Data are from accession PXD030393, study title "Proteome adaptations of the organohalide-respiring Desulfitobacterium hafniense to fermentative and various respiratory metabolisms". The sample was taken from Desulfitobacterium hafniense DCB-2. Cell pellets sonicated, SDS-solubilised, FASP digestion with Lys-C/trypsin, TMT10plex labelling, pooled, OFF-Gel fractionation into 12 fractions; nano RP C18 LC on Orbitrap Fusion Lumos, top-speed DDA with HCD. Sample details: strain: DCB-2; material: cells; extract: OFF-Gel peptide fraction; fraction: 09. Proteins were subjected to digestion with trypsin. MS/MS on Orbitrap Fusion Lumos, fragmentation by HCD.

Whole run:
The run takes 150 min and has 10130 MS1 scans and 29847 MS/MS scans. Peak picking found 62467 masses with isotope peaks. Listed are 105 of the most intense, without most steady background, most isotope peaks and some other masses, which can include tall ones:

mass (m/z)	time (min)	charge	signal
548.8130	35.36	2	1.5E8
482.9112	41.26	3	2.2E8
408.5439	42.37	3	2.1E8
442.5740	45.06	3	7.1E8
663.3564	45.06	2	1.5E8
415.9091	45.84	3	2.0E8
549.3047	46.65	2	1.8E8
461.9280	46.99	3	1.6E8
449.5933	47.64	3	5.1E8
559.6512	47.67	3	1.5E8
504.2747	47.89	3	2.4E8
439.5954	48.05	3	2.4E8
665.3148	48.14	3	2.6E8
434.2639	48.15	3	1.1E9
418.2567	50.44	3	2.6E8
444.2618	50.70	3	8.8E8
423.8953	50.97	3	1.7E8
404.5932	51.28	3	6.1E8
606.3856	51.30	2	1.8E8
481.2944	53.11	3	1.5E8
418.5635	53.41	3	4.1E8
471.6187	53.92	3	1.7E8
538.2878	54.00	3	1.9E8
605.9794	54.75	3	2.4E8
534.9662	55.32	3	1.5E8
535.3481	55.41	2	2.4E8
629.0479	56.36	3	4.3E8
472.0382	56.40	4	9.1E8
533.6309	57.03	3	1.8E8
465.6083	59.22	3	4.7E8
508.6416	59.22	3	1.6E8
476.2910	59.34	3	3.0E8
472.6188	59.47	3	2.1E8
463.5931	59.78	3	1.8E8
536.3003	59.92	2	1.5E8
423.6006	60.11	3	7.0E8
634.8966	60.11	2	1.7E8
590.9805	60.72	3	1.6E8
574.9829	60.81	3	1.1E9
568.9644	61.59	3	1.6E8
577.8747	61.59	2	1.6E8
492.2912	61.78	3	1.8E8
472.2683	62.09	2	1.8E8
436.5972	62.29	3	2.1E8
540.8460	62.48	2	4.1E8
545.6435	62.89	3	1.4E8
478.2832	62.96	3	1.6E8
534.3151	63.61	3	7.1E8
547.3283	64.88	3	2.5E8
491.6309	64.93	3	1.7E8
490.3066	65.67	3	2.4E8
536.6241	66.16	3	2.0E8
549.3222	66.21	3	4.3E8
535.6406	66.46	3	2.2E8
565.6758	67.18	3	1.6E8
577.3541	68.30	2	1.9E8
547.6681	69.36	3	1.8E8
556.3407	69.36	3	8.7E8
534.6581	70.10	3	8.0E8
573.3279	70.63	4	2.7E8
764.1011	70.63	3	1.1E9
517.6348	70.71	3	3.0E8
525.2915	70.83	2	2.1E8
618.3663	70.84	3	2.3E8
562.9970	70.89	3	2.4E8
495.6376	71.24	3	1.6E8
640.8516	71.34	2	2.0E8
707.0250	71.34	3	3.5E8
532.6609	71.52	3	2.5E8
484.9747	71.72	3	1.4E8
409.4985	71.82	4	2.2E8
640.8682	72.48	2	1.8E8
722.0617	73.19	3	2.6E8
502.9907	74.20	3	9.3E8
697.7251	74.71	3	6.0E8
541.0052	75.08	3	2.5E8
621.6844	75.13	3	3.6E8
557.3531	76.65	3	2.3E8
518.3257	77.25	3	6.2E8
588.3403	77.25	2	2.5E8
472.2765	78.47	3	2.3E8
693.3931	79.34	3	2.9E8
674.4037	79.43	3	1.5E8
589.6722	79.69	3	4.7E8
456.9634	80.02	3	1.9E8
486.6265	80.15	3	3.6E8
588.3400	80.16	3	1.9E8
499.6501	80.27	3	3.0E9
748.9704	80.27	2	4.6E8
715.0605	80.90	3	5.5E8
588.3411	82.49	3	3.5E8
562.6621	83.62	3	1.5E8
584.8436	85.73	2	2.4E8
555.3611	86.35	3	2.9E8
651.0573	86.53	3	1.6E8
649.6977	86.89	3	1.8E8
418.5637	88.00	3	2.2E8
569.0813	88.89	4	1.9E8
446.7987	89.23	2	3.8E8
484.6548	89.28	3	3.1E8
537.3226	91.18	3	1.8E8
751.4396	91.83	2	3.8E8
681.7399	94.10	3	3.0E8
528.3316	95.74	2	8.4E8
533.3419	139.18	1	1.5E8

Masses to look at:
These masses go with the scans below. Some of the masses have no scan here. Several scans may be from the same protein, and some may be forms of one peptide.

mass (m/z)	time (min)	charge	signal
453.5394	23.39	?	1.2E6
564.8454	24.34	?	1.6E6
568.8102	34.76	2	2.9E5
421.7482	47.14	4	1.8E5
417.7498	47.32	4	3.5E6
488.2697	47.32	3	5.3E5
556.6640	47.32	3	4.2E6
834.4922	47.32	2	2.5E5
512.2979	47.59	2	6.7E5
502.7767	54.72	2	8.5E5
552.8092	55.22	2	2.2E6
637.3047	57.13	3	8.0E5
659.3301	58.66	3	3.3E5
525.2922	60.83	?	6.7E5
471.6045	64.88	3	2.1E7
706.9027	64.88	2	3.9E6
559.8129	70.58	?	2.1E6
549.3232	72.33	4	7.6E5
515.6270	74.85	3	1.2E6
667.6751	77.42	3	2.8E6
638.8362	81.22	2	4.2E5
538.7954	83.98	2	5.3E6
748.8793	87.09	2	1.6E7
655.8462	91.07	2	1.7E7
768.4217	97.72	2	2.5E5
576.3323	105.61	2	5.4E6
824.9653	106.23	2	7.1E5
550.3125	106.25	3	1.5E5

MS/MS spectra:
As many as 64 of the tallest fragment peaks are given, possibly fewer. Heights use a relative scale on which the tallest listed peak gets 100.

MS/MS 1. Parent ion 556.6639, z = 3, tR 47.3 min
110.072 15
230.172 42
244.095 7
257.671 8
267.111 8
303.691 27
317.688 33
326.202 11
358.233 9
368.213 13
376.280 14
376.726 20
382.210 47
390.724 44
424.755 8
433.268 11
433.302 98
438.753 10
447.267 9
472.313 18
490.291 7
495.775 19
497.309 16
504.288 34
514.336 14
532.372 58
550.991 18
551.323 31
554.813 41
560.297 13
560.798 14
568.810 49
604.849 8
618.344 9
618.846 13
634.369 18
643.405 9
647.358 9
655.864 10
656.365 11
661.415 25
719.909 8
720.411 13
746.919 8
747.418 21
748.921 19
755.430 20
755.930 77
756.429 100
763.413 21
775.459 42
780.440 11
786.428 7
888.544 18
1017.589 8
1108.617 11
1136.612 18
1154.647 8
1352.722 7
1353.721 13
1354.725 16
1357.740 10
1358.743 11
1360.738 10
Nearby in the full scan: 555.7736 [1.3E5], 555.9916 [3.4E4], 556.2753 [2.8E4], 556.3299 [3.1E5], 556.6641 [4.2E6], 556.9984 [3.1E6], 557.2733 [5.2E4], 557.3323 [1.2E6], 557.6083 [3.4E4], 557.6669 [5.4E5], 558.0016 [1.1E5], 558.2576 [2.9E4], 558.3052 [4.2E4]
Assignments:
ion	m/z
y1	376.28
y2	433.30
y3	532.37
y4	661.42
y5	775.46
y6	888.54
y7	1017.59
y8	1154.65
b1	358.23
b2	514.34
b2^2	257.67
b3^2	326.20
b4	780.44
b4^2	390.72
b5^2	447.27
b6^2	504.29
b7	1136.61
b7^2	568.81
b8^2	618.34
y4-H2O	643.41
b2-NH3	497.31
b3-NH3	634.37
b3-NH3^2	317.69
b4-NH3	763.41
b4-NH3^2	382.21
b5-NH3^2	438.75
b6-NH3^2	495.78
b7-NH3^2	560.30
a7	1108.62
prec-NH3^3	550.99
internal NE	244.10
internal HE	267.11
imm. H	110.07
intact tag	230.17
prec-NH3^3 M+1	551.32
b7-NH3^2 M+1	560.80
b8^2 M+1	618.85
Sequences that fit:
1. [TMT6plex]-QRHEINEVGK[TMT6plex] 99%

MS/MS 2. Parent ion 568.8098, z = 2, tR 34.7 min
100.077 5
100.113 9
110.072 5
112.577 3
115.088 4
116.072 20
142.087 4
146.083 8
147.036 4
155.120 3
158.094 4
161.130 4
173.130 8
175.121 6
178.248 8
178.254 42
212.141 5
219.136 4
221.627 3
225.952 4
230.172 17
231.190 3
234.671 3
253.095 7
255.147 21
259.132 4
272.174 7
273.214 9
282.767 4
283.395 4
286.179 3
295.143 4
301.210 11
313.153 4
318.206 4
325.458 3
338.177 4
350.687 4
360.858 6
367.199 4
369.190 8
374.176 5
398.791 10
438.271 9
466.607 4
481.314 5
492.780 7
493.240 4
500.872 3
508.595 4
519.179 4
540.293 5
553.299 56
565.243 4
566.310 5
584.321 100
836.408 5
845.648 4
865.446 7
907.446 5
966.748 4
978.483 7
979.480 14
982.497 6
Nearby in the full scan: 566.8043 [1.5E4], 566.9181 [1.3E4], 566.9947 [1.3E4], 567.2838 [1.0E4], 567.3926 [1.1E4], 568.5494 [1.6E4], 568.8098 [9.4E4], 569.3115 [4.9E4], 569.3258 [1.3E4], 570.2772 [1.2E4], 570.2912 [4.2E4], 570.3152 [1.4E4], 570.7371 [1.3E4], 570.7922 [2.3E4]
Assignments:
ion	m/z
y1	175.12
y2	272.17
y5	584.32
y7	836.41
b1	301.21
b2	438.27
b3	553.30
b6	865.45
y1-NH3	158.09
y2-NH3	255.15
y3-NH3	369.19
y5-H2O	566.31
b5-H2O^2	367.20
a1	273.21
internal HD	253.10
internal PTN-H2O	295.14
internal PTN	313.15
imm. H	110.07
intact tag	230.17
Sequences that fit:
1. [TMT6plex]-AHDPTNPR 95%

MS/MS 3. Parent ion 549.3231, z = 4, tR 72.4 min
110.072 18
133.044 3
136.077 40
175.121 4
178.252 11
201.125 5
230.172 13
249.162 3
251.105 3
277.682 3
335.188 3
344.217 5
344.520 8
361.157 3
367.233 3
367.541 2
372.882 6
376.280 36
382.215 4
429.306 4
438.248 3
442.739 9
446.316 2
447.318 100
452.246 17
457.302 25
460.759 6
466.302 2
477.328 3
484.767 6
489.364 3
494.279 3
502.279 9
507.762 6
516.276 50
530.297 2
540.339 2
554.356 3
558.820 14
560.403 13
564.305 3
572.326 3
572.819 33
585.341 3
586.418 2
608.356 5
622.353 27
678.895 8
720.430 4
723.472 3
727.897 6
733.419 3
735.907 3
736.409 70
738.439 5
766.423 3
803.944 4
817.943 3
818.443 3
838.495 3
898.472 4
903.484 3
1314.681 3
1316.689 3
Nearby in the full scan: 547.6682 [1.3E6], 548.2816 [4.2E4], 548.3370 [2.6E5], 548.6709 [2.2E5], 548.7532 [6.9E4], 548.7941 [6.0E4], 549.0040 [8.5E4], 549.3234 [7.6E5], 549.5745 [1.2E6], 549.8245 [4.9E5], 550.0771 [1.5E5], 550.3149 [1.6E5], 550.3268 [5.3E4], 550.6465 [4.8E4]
Assignments:
ion	m/z
y1	376.28
y2	447.32
y3	560.40
y4	723.47
y5	838.50
b1	344.22
b4	766.42
b5	903.48
b5^2	452.25
b6^2	516.28
b6^3	344.52
b7^2	572.82
b7^3	382.22
b8^2	622.35
b9^2	678.90
b10^2	736.41
b11^2	817.94
y2-H2O	429.31
b6-NH3^2	507.76
b7-NH3^2	564.31
b10-NH3^2	727.90
imm. H	110.07
imm. Y	136.08
intact tag	230.17
b11^2 M+1	818.44
Sequences that fit:
1. [TMT6plex]-NRHEHQIVLDYIAK[TMT6plex] 99%

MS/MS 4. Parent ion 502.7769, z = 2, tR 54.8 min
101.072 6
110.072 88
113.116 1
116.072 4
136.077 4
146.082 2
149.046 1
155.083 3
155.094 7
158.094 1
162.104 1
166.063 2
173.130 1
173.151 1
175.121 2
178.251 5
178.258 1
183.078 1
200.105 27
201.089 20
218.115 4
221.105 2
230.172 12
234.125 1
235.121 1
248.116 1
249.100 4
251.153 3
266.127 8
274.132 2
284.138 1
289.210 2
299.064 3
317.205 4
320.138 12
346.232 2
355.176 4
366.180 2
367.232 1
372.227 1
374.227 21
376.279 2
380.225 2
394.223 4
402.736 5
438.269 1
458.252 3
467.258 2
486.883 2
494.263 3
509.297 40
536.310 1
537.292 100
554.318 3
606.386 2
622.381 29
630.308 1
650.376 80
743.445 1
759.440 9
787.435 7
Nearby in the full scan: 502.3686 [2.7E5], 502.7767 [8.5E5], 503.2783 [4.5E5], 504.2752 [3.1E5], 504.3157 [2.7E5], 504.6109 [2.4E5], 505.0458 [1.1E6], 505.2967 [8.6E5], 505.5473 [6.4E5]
Assignments:
ion	m/z
y2	218.12
y3	355.18
b1	317.21
b2	374.23
b3	537.29
b4	650.38
b5	787.44
b5^2	394.22
b6^2	458.25
y2-H2O	200.11
y2-NH3	201.09
a1	289.21
a2	346.23
a3	509.30
a4	622.38
a5	759.44
prec-NH3^2	494.26
internal LH	251.15
internal HQ	266.13
imm. Q	101.07
imm. H	110.07
imm. Y	136.08
intact tag	230.17
Sequences that fit:
1. [TMT6plex]-SGYLHQA 95%

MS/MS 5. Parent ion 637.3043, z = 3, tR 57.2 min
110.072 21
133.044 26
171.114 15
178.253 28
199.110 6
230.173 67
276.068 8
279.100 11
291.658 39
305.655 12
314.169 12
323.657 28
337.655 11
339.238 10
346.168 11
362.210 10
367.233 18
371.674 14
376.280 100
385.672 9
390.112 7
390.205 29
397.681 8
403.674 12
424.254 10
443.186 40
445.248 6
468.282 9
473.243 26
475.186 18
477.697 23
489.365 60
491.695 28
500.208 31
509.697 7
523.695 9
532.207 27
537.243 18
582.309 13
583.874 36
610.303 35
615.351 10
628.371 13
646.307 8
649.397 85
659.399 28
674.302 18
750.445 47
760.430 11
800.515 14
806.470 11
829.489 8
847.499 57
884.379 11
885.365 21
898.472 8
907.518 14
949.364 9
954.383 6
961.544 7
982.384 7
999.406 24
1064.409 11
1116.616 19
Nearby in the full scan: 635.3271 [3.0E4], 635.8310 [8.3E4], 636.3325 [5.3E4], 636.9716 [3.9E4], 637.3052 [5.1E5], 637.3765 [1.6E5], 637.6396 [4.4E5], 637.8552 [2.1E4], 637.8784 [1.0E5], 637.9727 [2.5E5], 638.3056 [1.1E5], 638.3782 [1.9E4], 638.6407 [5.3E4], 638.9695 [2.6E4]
Assignments:
ion	m/z
y1	376.28
y2	489.37
y3	649.40
y4	750.45
y5	847.50
y5^2	424.25
y6	961.54
b1	390.21
b2	537.24
b3	674.30
b3^2	337.66
b5	949.36
b5^2	475.19
b6^2	532.21
y5-H2O	829.49
b2-CH4SO	473.24
b3-CH4SO	610.30
b5-CH4SO	885.37
b6-CH4SO	999.41
b6-NH3^2	523.70
a1	362.21
a3	646.31
internal PT-CO	171.11
internal PT	199.11
internal C[Carbamidomethyl]D	276.07
internal C[Carbamidomethyl]DN	390.11
imm. H	110.07
imm. C(cam)	133.04
intact tag	230.17
Sequences that fit:
1. [TMT6plex]-C[Carbamidomethyl]M[Oxidation]HC[Carbamidomethyl]DNPTC[Carbamidomethyl]LK[TMT6plex] 99%
Looks chimeric with: [TMT6plex]-HTFPADK[TMT6plex] (2+, m/z 637.38): b2 468.28, b3 615.35, y4 659.40, y5 806.47, b6 898.47, y6 907.52

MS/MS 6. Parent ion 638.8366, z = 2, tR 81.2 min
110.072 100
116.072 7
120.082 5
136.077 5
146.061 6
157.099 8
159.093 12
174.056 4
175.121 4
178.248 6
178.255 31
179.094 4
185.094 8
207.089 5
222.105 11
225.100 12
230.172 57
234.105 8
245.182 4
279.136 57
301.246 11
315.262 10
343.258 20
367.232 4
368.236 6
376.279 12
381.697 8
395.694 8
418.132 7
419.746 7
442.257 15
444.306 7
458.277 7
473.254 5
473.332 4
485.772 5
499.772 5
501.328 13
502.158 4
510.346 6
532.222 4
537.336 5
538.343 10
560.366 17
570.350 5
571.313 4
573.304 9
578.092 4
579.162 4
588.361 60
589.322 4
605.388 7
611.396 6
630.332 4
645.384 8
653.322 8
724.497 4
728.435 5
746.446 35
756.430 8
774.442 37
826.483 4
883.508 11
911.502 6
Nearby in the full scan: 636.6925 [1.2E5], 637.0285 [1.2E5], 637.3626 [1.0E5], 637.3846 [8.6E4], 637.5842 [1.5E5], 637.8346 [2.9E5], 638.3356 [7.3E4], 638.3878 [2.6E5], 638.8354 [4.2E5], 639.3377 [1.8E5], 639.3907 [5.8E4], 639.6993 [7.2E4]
Assignments:
ion	m/z
y2	279.14
b1	343.26
b2	444.31
b3	501.33
b4	588.36
b5	774.44
b6	911.50
b7^2	499.77
b4-H2O	570.35
b5-H2O	756.43
a1	315.26
a3	473.33
a4	560.37
a5	746.45
a6	883.51
internal SP-CO	157.10
internal SP	185.09
internal HS-H2O	207.09
internal HS	225.10
imm. H	110.07
imm. Y	136.08
imm. W	159.09
intact tag	230.17
Sequences that fit:
1. [TMT6plex]-ITGSWHSPY 99%

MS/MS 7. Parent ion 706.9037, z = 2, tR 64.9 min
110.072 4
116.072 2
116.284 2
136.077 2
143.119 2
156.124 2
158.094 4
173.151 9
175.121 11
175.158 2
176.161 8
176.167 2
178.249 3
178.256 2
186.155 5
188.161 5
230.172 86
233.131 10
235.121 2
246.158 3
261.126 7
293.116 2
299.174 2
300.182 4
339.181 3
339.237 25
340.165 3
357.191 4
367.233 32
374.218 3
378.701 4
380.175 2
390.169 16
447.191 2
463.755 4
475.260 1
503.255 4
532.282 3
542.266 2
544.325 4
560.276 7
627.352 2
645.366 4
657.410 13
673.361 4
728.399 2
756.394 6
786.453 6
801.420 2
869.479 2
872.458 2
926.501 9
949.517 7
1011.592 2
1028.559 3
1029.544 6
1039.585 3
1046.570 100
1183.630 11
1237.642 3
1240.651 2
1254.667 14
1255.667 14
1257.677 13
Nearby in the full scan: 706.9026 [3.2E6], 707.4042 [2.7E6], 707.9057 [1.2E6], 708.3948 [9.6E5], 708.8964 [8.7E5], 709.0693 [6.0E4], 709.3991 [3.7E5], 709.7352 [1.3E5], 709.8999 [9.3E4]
Assignments:
ion	m/z
y1	175.12
y2	246.16
y3	374.22
y5	544.33
y6	657.41
y7	786.45
y8	949.52
y8^2	475.26
y9	1046.57
b1	367.23
b3	627.35
b4	756.39
b5	869.48
b6	926.50
b6^2	463.76
b7	1039.59
y1-NH3	158.09
y3-NH3	357.19
y9-H2O	1028.56
y9-NH3	1029.54
a1	339.24
a4	728.40
a7	1011.59
internal PY-CO	233.13
internal PY	261.13
internal YE	293.12
internal GIQ	299.17
internal PYE	390.17
internal PYEL	503.26
internal PYELG	560.28
internal PYELGI	673.36
imm. H	110.07
imm. Y	136.08
intact tag	230.17
Sequences that fit:
1. [TMT6plex]-HPYELGIQAR 99%

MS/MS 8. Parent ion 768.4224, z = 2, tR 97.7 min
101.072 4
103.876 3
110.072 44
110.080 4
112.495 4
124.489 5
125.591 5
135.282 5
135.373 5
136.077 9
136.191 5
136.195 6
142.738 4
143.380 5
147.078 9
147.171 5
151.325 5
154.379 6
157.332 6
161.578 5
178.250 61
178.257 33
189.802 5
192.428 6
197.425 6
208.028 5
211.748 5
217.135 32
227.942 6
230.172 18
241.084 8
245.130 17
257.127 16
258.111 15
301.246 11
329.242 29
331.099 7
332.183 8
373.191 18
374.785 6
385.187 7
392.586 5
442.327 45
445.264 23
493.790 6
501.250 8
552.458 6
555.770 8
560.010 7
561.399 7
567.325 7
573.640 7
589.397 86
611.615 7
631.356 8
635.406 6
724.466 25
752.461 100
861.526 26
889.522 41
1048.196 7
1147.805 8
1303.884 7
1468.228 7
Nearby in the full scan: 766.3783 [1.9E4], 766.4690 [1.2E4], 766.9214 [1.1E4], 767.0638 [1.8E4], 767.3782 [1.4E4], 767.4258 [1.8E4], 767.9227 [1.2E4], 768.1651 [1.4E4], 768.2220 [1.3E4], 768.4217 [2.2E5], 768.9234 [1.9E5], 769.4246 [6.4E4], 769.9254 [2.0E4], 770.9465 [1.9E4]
Assignments:
ion	m/z
y1	147.08
b1	329.24
b2	442.33
b3	589.40
b4	752.46
b5	889.52
b5^2	445.26
b6^2	493.79
b7^2	567.33
b8^2	631.36
y2-H2O	257.13
y2-NH3	258.11
y3-H2O	385.19
a1	301.25
a3	561.40
a4	724.47
a5	861.53
internal PF-CO	217.14
internal PF	245.13
internal PFQ	373.19
internal PFQQ	501.25
imm. Q	101.07
imm. H	110.07
imm. Y	136.08
intact tag	230.17
Sequences that fit:
1. [TMT6plex]-VLFYHPFQQQ 99%

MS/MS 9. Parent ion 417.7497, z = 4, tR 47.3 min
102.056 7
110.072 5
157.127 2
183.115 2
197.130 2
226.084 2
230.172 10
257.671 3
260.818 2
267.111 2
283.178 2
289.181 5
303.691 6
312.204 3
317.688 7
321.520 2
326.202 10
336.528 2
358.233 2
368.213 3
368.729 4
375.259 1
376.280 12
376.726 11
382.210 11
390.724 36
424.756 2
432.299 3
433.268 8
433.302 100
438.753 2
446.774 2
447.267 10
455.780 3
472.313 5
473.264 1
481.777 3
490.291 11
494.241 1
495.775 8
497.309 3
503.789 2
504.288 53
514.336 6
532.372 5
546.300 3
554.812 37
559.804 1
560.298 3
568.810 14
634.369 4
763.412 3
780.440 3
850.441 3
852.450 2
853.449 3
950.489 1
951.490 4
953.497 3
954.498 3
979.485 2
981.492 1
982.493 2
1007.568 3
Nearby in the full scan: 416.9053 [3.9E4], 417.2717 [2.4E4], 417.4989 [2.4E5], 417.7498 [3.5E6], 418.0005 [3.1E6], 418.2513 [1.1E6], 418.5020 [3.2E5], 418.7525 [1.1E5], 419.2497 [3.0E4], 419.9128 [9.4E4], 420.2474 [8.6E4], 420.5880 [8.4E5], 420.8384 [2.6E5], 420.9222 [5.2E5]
The same neutral mass as scan 1, in a different charge state and at about the same time. Recurring here: that scan's b4, b4^2, b5^2, b6^2, b7^2, y1, y2 and y3.
Assignments:
ion	m/z
y1	376.28
y2	433.30
y3	532.37
b1	358.23
b2	514.34
b2^2	257.67
b3^2	326.20
b4	780.44
b4^2	390.72
b4^3	260.82
b5^2	447.27
b6	1007.57
b6^2	504.29
b6^3	336.53
b7^2	568.81
b2-NH3	497.31
b3-NH3	634.37
b3-NH3^2	317.69
b4-NH3	763.41
b4-NH3^2	382.21
b5-NH3^2	438.75
b6-NH3^2	495.78
b7-H2O^2	559.80
b7-NH3^2	560.30
internal HE	267.11
internal HEIN	494.24
imm. E	102.06
imm. H	110.07
intact tag	230.17
Sequences that fit:
1. [TMT6plex]-QRHEINEVGK[TMT6plex] 99%

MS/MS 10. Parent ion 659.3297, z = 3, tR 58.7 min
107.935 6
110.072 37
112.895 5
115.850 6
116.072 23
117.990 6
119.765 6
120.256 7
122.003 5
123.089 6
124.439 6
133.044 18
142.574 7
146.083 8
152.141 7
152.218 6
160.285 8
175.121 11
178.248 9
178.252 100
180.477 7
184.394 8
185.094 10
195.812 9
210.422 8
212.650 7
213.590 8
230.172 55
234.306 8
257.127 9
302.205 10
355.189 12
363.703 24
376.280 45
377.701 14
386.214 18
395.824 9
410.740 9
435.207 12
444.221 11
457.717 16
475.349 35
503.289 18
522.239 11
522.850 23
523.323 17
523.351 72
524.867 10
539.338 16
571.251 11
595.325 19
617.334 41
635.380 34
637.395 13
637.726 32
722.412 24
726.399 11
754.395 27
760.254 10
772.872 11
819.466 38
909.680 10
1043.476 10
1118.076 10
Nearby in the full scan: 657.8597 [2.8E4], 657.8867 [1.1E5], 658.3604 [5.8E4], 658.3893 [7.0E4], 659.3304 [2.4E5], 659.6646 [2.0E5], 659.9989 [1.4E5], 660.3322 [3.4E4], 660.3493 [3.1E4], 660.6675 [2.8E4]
Assignments:
ion	m/z
y1	376.28
y2	475.35
y3	635.38
y4	722.41
y5	819.47
b2	503.29
b3	617.33
b4	754.40
b4^2	377.70
b5^2	457.72
b6	1043.48
b6^2	522.24
a4	726.40
imm. H	110.07
imm. C(cam)	133.04
intact tag	230.17
Sequences that fit:
1. [TMT6plex]-LC[Carbamidomethyl]NHC[Carbamidomethyl]ENPSC[Carbamidomethyl]VK[TMT6plex] 99%

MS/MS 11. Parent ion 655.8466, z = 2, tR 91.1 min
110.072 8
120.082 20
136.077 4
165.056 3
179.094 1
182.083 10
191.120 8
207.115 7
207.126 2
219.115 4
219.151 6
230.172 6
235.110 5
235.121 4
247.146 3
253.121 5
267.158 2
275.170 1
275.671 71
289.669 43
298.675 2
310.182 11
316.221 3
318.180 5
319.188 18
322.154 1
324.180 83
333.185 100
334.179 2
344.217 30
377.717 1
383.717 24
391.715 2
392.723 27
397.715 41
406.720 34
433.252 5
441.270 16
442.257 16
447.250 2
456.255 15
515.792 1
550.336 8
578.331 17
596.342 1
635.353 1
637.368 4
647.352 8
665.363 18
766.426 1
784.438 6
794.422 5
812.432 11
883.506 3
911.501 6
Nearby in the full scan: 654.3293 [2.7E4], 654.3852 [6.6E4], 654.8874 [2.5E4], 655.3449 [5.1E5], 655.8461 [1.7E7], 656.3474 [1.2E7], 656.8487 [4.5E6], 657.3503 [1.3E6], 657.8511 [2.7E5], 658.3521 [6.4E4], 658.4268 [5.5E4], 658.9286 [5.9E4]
Assignments:
ion	m/z
y1	182.08
y2	253.12
b1	344.22
b2	441.27
b3	578.33
b4	665.36
b4^2	333.19
b5	812.43
b5^2	406.72
b6	911.50
b6^2	456.26
y2-H2O	235.11
b4-H2O	647.35
b4-H2O^2	324.18
b5-H2O	794.42
b5-H2O^2	397.72
b6-H2O^2	447.25
a1	316.22
a3	550.34
a4	637.37
a5	784.44
a6	883.51
internal FA-CO	191.12
internal PH-CO	207.13
internal FA	219.12
internal FV-CO	219.15
internal PH	235.12
internal FV	247.15
internal PHS	322.15
internal SFV	334.18
imm. H	110.07
imm. F	120.08
imm. Y	136.08
intact tag	230.17
Sequences that fit:
1. [TMT6plex]-NPHSFVFAY 99%

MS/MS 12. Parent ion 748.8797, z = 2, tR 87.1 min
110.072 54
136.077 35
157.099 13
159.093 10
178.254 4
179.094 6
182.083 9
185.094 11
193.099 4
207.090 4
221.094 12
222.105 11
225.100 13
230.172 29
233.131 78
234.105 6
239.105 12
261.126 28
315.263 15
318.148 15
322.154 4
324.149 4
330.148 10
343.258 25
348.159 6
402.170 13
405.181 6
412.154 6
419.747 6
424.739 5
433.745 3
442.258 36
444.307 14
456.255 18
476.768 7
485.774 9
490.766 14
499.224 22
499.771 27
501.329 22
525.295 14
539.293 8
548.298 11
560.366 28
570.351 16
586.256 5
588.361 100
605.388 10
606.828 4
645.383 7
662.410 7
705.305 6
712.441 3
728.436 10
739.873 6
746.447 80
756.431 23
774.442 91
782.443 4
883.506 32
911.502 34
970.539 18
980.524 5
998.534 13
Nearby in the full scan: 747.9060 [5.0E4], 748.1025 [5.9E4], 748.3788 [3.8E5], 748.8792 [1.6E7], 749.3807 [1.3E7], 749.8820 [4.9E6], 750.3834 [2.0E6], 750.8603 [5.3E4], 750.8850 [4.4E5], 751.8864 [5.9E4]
Relative to scan 6, this peptide measures about 220.09 Da heavier. Shared peaks include that scan's b1, b2, b3, b4, b5, b6 and b7^2. Moved by the same mass: that scan's y2 to 499.22 (y4 here).
Assignments:
ion	m/z
y1	182.08
y2	239.11
y3	402.17
y4	499.22
y5	586.26
b1	343.26
b2	444.31
b3	501.33
b4	588.36
b5	774.44
b6	911.50
b6^2	456.26
b7	998.53
b7^2	499.77
b8^2	548.30
y2-H2O	221.09
y6-H2O	705.31
b4-H2O	570.35
b5-H2O	756.43
b7-H2O	980.52
b7-H2O^2	490.77
b8-H2O^2	539.29
a1	315.26
a4	560.37
a5	746.45
a6	883.51
a7	970.54
prec-H2O^2	739.87
internal SP-CO	157.10
internal SP	185.09
internal HS-H2O	207.09
internal HS	225.10
internal PY-CO	233.13
internal PY	261.13
internal PYG	318.15
internal HSP	322.15
internal WH	324.15
internal SPY-H2O	330.15
internal SPY	348.16
internal SPYG	405.18
imm. H	110.07
imm. Y	136.08
imm. W	159.09
intact tag	230.17
Sequences that fit:
1. [TMT6plex]-ITGSWHSPYGY 99%

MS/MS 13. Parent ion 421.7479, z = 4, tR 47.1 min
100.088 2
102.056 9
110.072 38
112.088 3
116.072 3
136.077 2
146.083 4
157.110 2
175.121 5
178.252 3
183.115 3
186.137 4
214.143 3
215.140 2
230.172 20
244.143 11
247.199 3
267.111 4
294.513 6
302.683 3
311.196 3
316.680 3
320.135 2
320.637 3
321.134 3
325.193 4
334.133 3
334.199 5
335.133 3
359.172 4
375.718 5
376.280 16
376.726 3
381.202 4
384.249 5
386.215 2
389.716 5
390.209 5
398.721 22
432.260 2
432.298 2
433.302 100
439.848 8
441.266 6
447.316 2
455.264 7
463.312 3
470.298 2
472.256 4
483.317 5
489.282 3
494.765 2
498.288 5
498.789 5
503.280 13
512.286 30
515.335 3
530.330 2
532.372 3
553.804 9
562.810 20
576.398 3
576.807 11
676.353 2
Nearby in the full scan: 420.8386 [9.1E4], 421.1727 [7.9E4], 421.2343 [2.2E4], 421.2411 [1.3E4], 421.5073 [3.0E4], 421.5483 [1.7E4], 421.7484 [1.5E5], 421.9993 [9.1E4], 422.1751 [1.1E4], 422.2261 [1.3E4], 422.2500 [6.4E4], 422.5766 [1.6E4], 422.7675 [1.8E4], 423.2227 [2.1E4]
Assignments:
ion	m/z
y1	376.28
y2	433.30
y3	532.37
b3^2	334.20
b4^2	398.72
b5^2	455.26
b6^2	512.29
b7^2	576.81
b3-H2O^2	325.19
b4-H2O^2	389.72
b4-NH3^2	390.21
b6-H2O^2	503.28
imm. E	102.06
imm. H	110.07
imm. R-NH3	112.09
intact tag	230.17
Sequences that fit:
1. [TMT6plex]-QRH[Oxidation]EINEVGK[TMT6plex] 50%
2. other 50%

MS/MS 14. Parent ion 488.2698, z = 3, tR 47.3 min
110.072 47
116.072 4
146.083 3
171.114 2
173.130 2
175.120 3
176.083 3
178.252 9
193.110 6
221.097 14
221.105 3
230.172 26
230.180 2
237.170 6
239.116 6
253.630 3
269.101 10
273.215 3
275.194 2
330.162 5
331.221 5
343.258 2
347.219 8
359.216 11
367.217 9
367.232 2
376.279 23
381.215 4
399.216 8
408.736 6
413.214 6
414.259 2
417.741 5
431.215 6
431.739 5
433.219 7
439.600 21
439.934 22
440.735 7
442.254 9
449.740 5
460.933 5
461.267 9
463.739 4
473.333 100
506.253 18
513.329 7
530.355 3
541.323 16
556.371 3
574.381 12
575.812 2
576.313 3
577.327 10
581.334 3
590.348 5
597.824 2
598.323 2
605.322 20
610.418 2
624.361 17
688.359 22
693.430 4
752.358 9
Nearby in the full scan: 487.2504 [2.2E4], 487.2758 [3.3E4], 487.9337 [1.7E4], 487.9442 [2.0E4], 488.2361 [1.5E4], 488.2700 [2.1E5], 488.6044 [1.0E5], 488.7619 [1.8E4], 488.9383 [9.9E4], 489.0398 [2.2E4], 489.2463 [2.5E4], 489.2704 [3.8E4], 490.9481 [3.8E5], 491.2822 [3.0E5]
Assignments:
ion	m/z
y1	376.28
y2	473.33
y2^2	237.17
y3	574.38
b1	359.22
b2	506.25
b3	605.32
b4	752.36
y3-H2O	556.37
y4-H2O	693.43
y4-H2O^2	347.22
b2-CH4SO	442.25
b3-CH4SO	541.32
b4-CH4SO	688.36
a1	331.22
a3	577.33
internal HT-H2O	221.11
internal HT	239.12
imm. H	110.07
intact tag	230.17
Sequences that fit:
1. [TMT6plex]-EM[Oxidation]VM[Oxidation]HTPK[TMT6plex] 99%

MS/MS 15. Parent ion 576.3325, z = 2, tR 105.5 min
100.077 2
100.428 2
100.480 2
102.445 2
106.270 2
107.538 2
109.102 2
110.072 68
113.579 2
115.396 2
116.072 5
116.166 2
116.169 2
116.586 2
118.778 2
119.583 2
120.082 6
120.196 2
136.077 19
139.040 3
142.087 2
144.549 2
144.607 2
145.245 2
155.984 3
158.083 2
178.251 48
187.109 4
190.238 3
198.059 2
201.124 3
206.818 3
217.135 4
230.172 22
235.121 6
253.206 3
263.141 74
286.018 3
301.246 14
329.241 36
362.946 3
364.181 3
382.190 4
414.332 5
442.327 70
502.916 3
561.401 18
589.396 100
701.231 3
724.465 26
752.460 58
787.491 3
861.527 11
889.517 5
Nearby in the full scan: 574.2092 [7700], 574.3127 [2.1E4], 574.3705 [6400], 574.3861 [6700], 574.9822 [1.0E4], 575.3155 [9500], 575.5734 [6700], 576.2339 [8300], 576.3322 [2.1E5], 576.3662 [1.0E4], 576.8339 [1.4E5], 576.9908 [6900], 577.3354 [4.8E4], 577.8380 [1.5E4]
Against scan 8, the neutral mass is about 384.18 Da lighter. The peaks in common include that scan's b1, b2, b3, b4 and b5.
Assignments:
ion	m/z
y2	263.14
b1	329.24
b2	442.33
b3	589.40
b4	752.46
b5	889.52
y3-H2O	382.19
a1	301.25
a2	414.33
a3	561.40
a4	724.47
a5	861.53
internal HP	235.12
imm. H	110.07
imm. F	120.08
imm. Y	136.08
intact tag	230.17
Sequences that fit:
1. [TMT6plex]-VLFYHPF 85%
2. other 15%

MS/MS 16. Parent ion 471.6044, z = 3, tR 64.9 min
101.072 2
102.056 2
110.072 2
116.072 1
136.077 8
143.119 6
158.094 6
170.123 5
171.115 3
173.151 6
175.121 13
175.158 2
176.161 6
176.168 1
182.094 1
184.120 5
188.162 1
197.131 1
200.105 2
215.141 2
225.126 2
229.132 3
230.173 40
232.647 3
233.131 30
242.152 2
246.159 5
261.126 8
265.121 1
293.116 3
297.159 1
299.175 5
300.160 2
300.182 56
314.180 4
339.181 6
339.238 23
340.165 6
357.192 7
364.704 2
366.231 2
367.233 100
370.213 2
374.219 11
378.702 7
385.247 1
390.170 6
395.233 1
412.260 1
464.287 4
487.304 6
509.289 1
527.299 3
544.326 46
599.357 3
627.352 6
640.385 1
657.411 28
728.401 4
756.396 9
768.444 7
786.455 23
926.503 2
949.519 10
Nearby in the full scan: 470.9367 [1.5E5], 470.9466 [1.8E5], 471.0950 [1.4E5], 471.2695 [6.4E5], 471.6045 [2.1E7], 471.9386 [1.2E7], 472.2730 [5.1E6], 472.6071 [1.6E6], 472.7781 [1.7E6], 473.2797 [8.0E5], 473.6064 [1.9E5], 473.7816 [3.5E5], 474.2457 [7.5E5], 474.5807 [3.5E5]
The same neutral mass as scan 7, in a different charge state and at about the same time. Shared peaks include that scan's b6, y1, y2, y3, y5, y6, y7 and y8.
Assignments:
ion	m/z
y1	175.12
y2	246.16
y3	374.22
y4	487.30
y5	544.33
y6	657.41
y7	786.46
y8	949.52
b1	367.23
b1^2	184.12
b2	464.29
b2^2	232.65
b3	627.35
b3^2	314.18
b4	756.40
b4^2	378.70
b6	926.50
y1-NH3	158.09
y2-NH3	229.13
y3-NH3	357.19
y5-NH3	527.30
y6-NH3	640.39
y7-H2O	768.44
a1	339.24
a3	599.36
a4	728.40
internal LG-CO	143.12
internal LG	171.12
internal QA	200.11
internal PY-CO	233.13
internal IQ	242.15
internal PY	261.13
internal YE-CO	265.12
internal YE	293.12
internal GIQ	299.18
internal ELG	300.16
internal GIQA	370.21
internal PYE	390.17
internal LGIQ	412.26
imm. Q	101.07
imm. E	102.06
imm. H	110.07
imm. Y	136.08
intact tag	230.17
Sequences that fit:
1. [TMT6plex]-HPYELGIQAR 99%

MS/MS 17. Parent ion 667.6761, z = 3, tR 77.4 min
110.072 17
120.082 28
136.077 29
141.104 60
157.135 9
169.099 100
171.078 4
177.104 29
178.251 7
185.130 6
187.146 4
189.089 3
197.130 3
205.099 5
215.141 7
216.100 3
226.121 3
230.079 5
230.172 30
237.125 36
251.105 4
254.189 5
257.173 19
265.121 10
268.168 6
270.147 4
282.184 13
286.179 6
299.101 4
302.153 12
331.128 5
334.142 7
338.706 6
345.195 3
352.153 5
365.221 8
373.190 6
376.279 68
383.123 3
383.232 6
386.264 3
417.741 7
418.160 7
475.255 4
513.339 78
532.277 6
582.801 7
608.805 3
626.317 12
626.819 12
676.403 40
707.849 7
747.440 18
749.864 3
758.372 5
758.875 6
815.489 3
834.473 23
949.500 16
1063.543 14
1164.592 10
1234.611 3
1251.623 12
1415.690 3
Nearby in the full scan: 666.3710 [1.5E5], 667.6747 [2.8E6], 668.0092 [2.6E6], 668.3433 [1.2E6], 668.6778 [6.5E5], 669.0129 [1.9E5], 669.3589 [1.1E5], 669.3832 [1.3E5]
Assignments:
ion	m/z
y1	376.28
y2	513.34
y2^2	257.17
y3	676.40
y3^2	338.71
y4	747.44
y5	834.47
y5^2	417.74
y6	949.50
y6^2	475.26
y7	1063.54
y7^2	532.28
y8	1164.59
y8^2	582.80
y9	1251.62
y9^2	626.32
y10^2	707.85
y11^2	758.37
b2	205.10
b3	302.15
b4	373.19
y9-NH3	1234.61
y11-NH3^2	749.86
a2	177.10
a4	345.20
internal PA-CO	141.10
internal AI-CO	157.14
internal PA	169.10
internal ST-H2O	171.08
internal AI	185.13
internal IT-CO	187.15
internal ST	189.09
internal IT-H2O	197.13
internal IT	215.14
internal TN	216.10
internal ND	230.08
internal TY-CO	237.13
internal YS	251.11
internal TY	265.12
internal AIT-H2O	268.17
internal PAI	282.18
internal AIT	286.18
internal TND	331.13
internal TYS-H2O	334.14
internal TYS	352.15
internal PAIT	383.23
internal STND	418.16
imm. H	110.07
imm. F	120.08
imm. Y	136.08
intact tag	230.17
y9^2 M+1	626.82
y11^2 M+1	758.88
Sequences that fit:
1. GFPAITYSTNDSAYHK[TMT6plex] 99%

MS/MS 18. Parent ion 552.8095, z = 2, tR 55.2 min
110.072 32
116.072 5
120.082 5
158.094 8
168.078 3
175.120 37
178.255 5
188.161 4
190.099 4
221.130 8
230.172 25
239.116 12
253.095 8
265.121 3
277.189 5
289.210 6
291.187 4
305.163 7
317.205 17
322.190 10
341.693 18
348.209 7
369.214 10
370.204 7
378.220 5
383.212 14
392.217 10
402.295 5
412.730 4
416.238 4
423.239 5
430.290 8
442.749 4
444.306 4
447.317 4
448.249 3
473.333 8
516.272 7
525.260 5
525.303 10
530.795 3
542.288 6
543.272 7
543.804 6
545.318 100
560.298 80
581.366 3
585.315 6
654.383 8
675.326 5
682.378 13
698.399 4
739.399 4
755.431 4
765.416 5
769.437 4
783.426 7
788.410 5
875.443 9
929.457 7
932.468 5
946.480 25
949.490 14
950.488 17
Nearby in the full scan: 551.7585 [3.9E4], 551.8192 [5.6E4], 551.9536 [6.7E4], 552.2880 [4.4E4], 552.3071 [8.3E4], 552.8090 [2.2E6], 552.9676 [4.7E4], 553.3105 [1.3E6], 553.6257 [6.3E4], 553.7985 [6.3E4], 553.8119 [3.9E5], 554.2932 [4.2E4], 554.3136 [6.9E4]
Assignments:
ion	m/z
y1	175.12
y2	322.19
y3	423.24
y4	560.30
y5	675.33
y6	788.41
b1	317.21
b2	430.29
b3	545.32
b4	682.38
b4^2	341.69
b5	783.43
b5^2	392.22
y1-NH3	158.09
y2-NH3	305.16
y4-H2O	542.29
y4-NH3	543.27
b5-H2O	765.42
b5-H2O^2	383.21
a1	289.21
a2	402.30
a4	654.38
a5	755.43
prec-H2O^2	543.80
internal HT	239.12
internal DH	253.10
imm. H	110.07
imm. F	120.08
intact tag	230.17
Sequences that fit:
1. [TMT6plex]-SIDHTFR 99%

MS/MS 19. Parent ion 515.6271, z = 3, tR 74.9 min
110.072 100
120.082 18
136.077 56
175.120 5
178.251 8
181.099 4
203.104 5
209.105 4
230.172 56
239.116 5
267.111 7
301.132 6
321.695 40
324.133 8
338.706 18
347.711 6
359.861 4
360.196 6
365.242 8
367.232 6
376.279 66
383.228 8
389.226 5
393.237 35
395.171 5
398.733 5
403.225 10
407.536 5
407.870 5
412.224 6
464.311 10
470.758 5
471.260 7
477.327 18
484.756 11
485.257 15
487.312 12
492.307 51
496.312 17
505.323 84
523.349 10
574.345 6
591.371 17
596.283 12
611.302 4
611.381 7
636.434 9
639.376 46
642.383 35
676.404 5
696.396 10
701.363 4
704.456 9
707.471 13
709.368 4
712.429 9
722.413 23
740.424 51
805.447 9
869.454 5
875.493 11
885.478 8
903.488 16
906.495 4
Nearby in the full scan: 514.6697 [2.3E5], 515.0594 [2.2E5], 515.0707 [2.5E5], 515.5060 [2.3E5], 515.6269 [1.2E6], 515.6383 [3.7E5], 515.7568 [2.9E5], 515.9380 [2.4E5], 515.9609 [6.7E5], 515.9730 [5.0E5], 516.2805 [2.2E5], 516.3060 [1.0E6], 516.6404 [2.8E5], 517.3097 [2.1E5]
Assignments:
ion	m/z
y1	376.28
y2	505.32
y3	642.38
y3^2	321.70
y4	805.45
y4^2	403.23
y5	906.50
b1	393.24
b2	492.31
b3	639.38
b4	740.42
b5	903.49
y2-H2O	487.31
b4-H2O	722.41
b5-H2O	885.48
a1	365.24
a2	464.31
a3	611.38
a4	712.43
a5	875.49
internal HE-CO	239.12
internal HE	267.11
internal YH	301.13
imm. H	110.07
imm. F	120.08
imm. Y	136.08
intact tag	230.17
Sequences that fit:
1. [TMT6plex]-YVFTYHEK[TMT6plex] 99%

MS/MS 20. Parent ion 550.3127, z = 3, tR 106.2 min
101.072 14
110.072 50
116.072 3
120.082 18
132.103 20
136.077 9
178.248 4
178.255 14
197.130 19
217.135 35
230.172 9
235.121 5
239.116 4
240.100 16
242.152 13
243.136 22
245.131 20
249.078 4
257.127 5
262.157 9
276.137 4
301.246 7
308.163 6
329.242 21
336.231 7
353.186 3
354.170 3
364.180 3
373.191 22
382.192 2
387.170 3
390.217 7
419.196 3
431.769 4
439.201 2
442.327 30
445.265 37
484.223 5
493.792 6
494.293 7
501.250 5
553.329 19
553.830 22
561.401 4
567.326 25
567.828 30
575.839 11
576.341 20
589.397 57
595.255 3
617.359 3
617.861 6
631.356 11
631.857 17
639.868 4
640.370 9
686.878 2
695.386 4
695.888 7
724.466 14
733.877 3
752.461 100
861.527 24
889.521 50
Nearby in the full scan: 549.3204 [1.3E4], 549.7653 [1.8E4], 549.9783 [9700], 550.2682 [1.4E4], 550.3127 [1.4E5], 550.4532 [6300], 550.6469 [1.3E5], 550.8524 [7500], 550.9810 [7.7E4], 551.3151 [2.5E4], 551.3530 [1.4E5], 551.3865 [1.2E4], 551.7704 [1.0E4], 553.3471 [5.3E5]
Compared with scan 8, the neutral mass is about 113.09 Da heavier. The peaks in common include scan 8's b2, b3, b4, b5, b5^2, b6^2, b7^2 and b8^2.
Assignments:
ion	m/z
y1	132.10
b1	329.24
b2	442.33
b3	589.40
b4	752.46
b5	889.52
b5^2	445.27
b6^2	493.79
b7^2	567.33
b8^2	631.36
b9^2	695.39
y2-H2O	242.15
y2-NH3	243.14
b9-NH3^2	686.88
a1	301.25
a3	561.40
a4	724.47
a5	861.53
internal PF-CO	217.14
internal HP	235.12
internal PF	245.13
internal QQ	257.13
internal FQ	276.14
internal PFQ	373.19
internal HPF	382.19
internal PFQQ	501.25
imm. Q	101.07
imm. H	110.07
imm. F	120.08
imm. Y	136.08
intact tag	230.17
b6^2 M+1	494.29
b7^2 M+1	567.83
b8^2 M+1	631.86
Sequences that fit:
1. [TMT6plex]-VLFYHPFQQQL 99%

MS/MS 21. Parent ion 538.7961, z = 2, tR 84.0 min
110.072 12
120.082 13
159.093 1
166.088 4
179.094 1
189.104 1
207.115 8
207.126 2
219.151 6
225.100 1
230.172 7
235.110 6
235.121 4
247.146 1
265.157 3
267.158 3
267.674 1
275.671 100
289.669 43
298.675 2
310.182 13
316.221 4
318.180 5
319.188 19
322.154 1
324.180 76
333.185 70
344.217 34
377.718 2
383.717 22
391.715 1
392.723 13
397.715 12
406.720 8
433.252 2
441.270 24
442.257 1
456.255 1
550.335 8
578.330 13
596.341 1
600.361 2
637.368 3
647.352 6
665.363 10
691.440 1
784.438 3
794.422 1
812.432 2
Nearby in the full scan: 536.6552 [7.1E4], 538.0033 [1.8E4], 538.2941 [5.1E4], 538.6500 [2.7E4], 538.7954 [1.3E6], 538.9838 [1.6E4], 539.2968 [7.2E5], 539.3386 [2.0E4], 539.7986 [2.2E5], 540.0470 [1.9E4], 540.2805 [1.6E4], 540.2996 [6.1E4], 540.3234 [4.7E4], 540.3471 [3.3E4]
Against scan 11, this peptide measures about 234.10 Da lighter. Recurring here: that scan's b1, b2, b3, b4, b4^2, b5, b5^2 and b6^2.
Assignments:
ion	m/z
y1	166.09
y2	265.16
b1	344.22
b2	441.27
b3	578.33
b4	665.36
b4^2	333.19
b5	812.43
b5^2	406.72
b6^2	456.26
y2-H2O	247.15
b4-H2O	647.35
b4-H2O^2	324.18
b5-H2O	794.42
b5-H2O^2	397.72
a1	316.22
a3	550.34
a4	637.37
a5	784.44
internal SF-CO	207.12
internal PH-CO	207.13
internal HS	225.10
internal SF	235.11
internal PH	235.12
internal PHS	322.15
imm. H	110.07
imm. F	120.08
intact tag	230.17
Sequences that fit:
1. [TMT6plex]-NPHSFVF 98%

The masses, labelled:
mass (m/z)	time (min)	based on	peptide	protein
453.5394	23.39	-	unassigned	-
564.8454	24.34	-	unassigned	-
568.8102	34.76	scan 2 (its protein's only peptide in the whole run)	[TMT6plex]-AHDPTNPR	ddl (rests on one peptide)
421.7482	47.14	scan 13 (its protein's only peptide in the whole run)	[TMT6plex]-QRH[Oxidation]EINEVGK[TMT6plex] (only a guess)	Lysine 2,3-aminomutase YodO family protein (B8G275), if the peptide is right (rests on one peptide)
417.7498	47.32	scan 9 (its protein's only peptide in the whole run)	[TMT6plex]-QRHEINEVGK[TMT6plex]	Lysine 2,3-aminomutase YodO family protein (B8G275) (rests on one peptide)
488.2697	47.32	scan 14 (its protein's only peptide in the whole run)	[TMT6plex]-EM[Oxidation]VM[Oxidation]HTPK[TMT6plex]	Formate C-acetyltransferase (B8G1R0) (rests on one peptide)
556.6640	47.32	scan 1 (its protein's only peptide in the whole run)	[TMT6plex]-QRHEINEVGK[TMT6plex]	Lysine 2,3-aminomutase YodO family protein (B8G275) (rests on one peptide)
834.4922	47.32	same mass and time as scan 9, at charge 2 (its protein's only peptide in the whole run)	[TMT6plex]-QRHEINEVGK[TMT6plex]	Lysine 2,3-aminomutase YodO family protein (B8G275) (rests on one peptide)
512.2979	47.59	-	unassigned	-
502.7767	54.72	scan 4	[TMT6plex]-SGYLHQA	Extracellular solute-binding protein family 5 (B8FZX8)
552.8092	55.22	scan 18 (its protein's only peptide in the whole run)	[TMT6plex]-SIDHTFR	Alkaline shock response membrane anchor protein AmaP (B8FQ62) (rests on one peptide)
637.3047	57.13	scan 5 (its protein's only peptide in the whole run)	[TMT6plex]-C[Carbamidomethyl]M[Oxidation]HC[Carbamidomethyl]DNPTC[Carbamidomethyl]LK[TMT6plex]	4Fe-4S ferredoxin iron-sulfur binding domain-containing protein (B8FVJ7) (rests on one peptide)
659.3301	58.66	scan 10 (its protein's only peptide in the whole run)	[TMT6plex]-LC[Carbamidomethyl]NHC[Carbamidomethyl]ENPSC[Carbamidomethyl]VK[TMT6plex]	4Fe-4S ferredoxin iron-sulfur binding domain protein (B8G138) (rests on one peptide)
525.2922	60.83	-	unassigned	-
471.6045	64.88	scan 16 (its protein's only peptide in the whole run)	[TMT6plex]-HPYELGIQAR	Cob(I)alamin adenosyltransferase (B8FYV8) (rests on one peptide)
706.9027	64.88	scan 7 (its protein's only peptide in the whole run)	[TMT6plex]-HPYELGIQAR	Cob(I)alamin adenosyltransferase (B8FYV8) (rests on one peptide)
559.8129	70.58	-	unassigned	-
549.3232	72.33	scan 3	[TMT6plex]-NRHEHQIVLDYIAK[TMT6plex]	isochorismate synthase (B8FTY7)
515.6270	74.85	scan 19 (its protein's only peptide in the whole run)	[TMT6plex]-YVFTYHEK[TMT6plex]	Fumarate reductase/succinate dehydrogenase flavoprotein domain protein (B8FRV6) (rests on one peptide)
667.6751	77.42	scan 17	GFPAITYSTNDSAYHK[TMT6plex]	Extracellular solute-binding protein family 5 (B8FZX8)
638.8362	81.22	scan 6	[TMT6plex]-ITGSWHSPY	Extracellular solute-binding protein family 5 (B8FZX8)
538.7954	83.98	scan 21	[TMT6plex]-NPHSFVF	isochorismate synthase (B8FTY7)
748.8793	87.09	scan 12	[TMT6plex]-ITGSWHSPYGY	Extracellular solute-binding protein family 5 (B8FZX8)
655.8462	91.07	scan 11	[TMT6plex]-NPHSFVFAY	isochorismate synthase (B8FTY7)
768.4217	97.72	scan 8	[TMT6plex]-VLFYHPFQQQ	isochorismate synthase (B8FTY7)
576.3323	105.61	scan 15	[TMT6plex]-VLFYHPF	isochorismate synthase (B8FTY7)
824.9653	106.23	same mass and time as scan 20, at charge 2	[TMT6plex]-VLFYHPFQQQL	isochorismate synthase (B8FTY7)
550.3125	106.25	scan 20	[TMT6plex]-VLFYHPFQQQL	isochorismate synthase (B8FTY7)

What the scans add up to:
- Scans 3, 8, 11, 15, 20 and 21: 6 peptides of isochorismate synthase (Dhaf_0469, B8FTY7). These scans cover residues 26-36, 176-184 and 237-250 of its 386 residues.
- Scans 4, 6, 12 and 17: 4 peptides of Extracellular solute-binding protein family 5 (Dhaf_3016, B8FZX8). These scans cover residues 388-403, 493-499 and 525-535 of its 545 residues.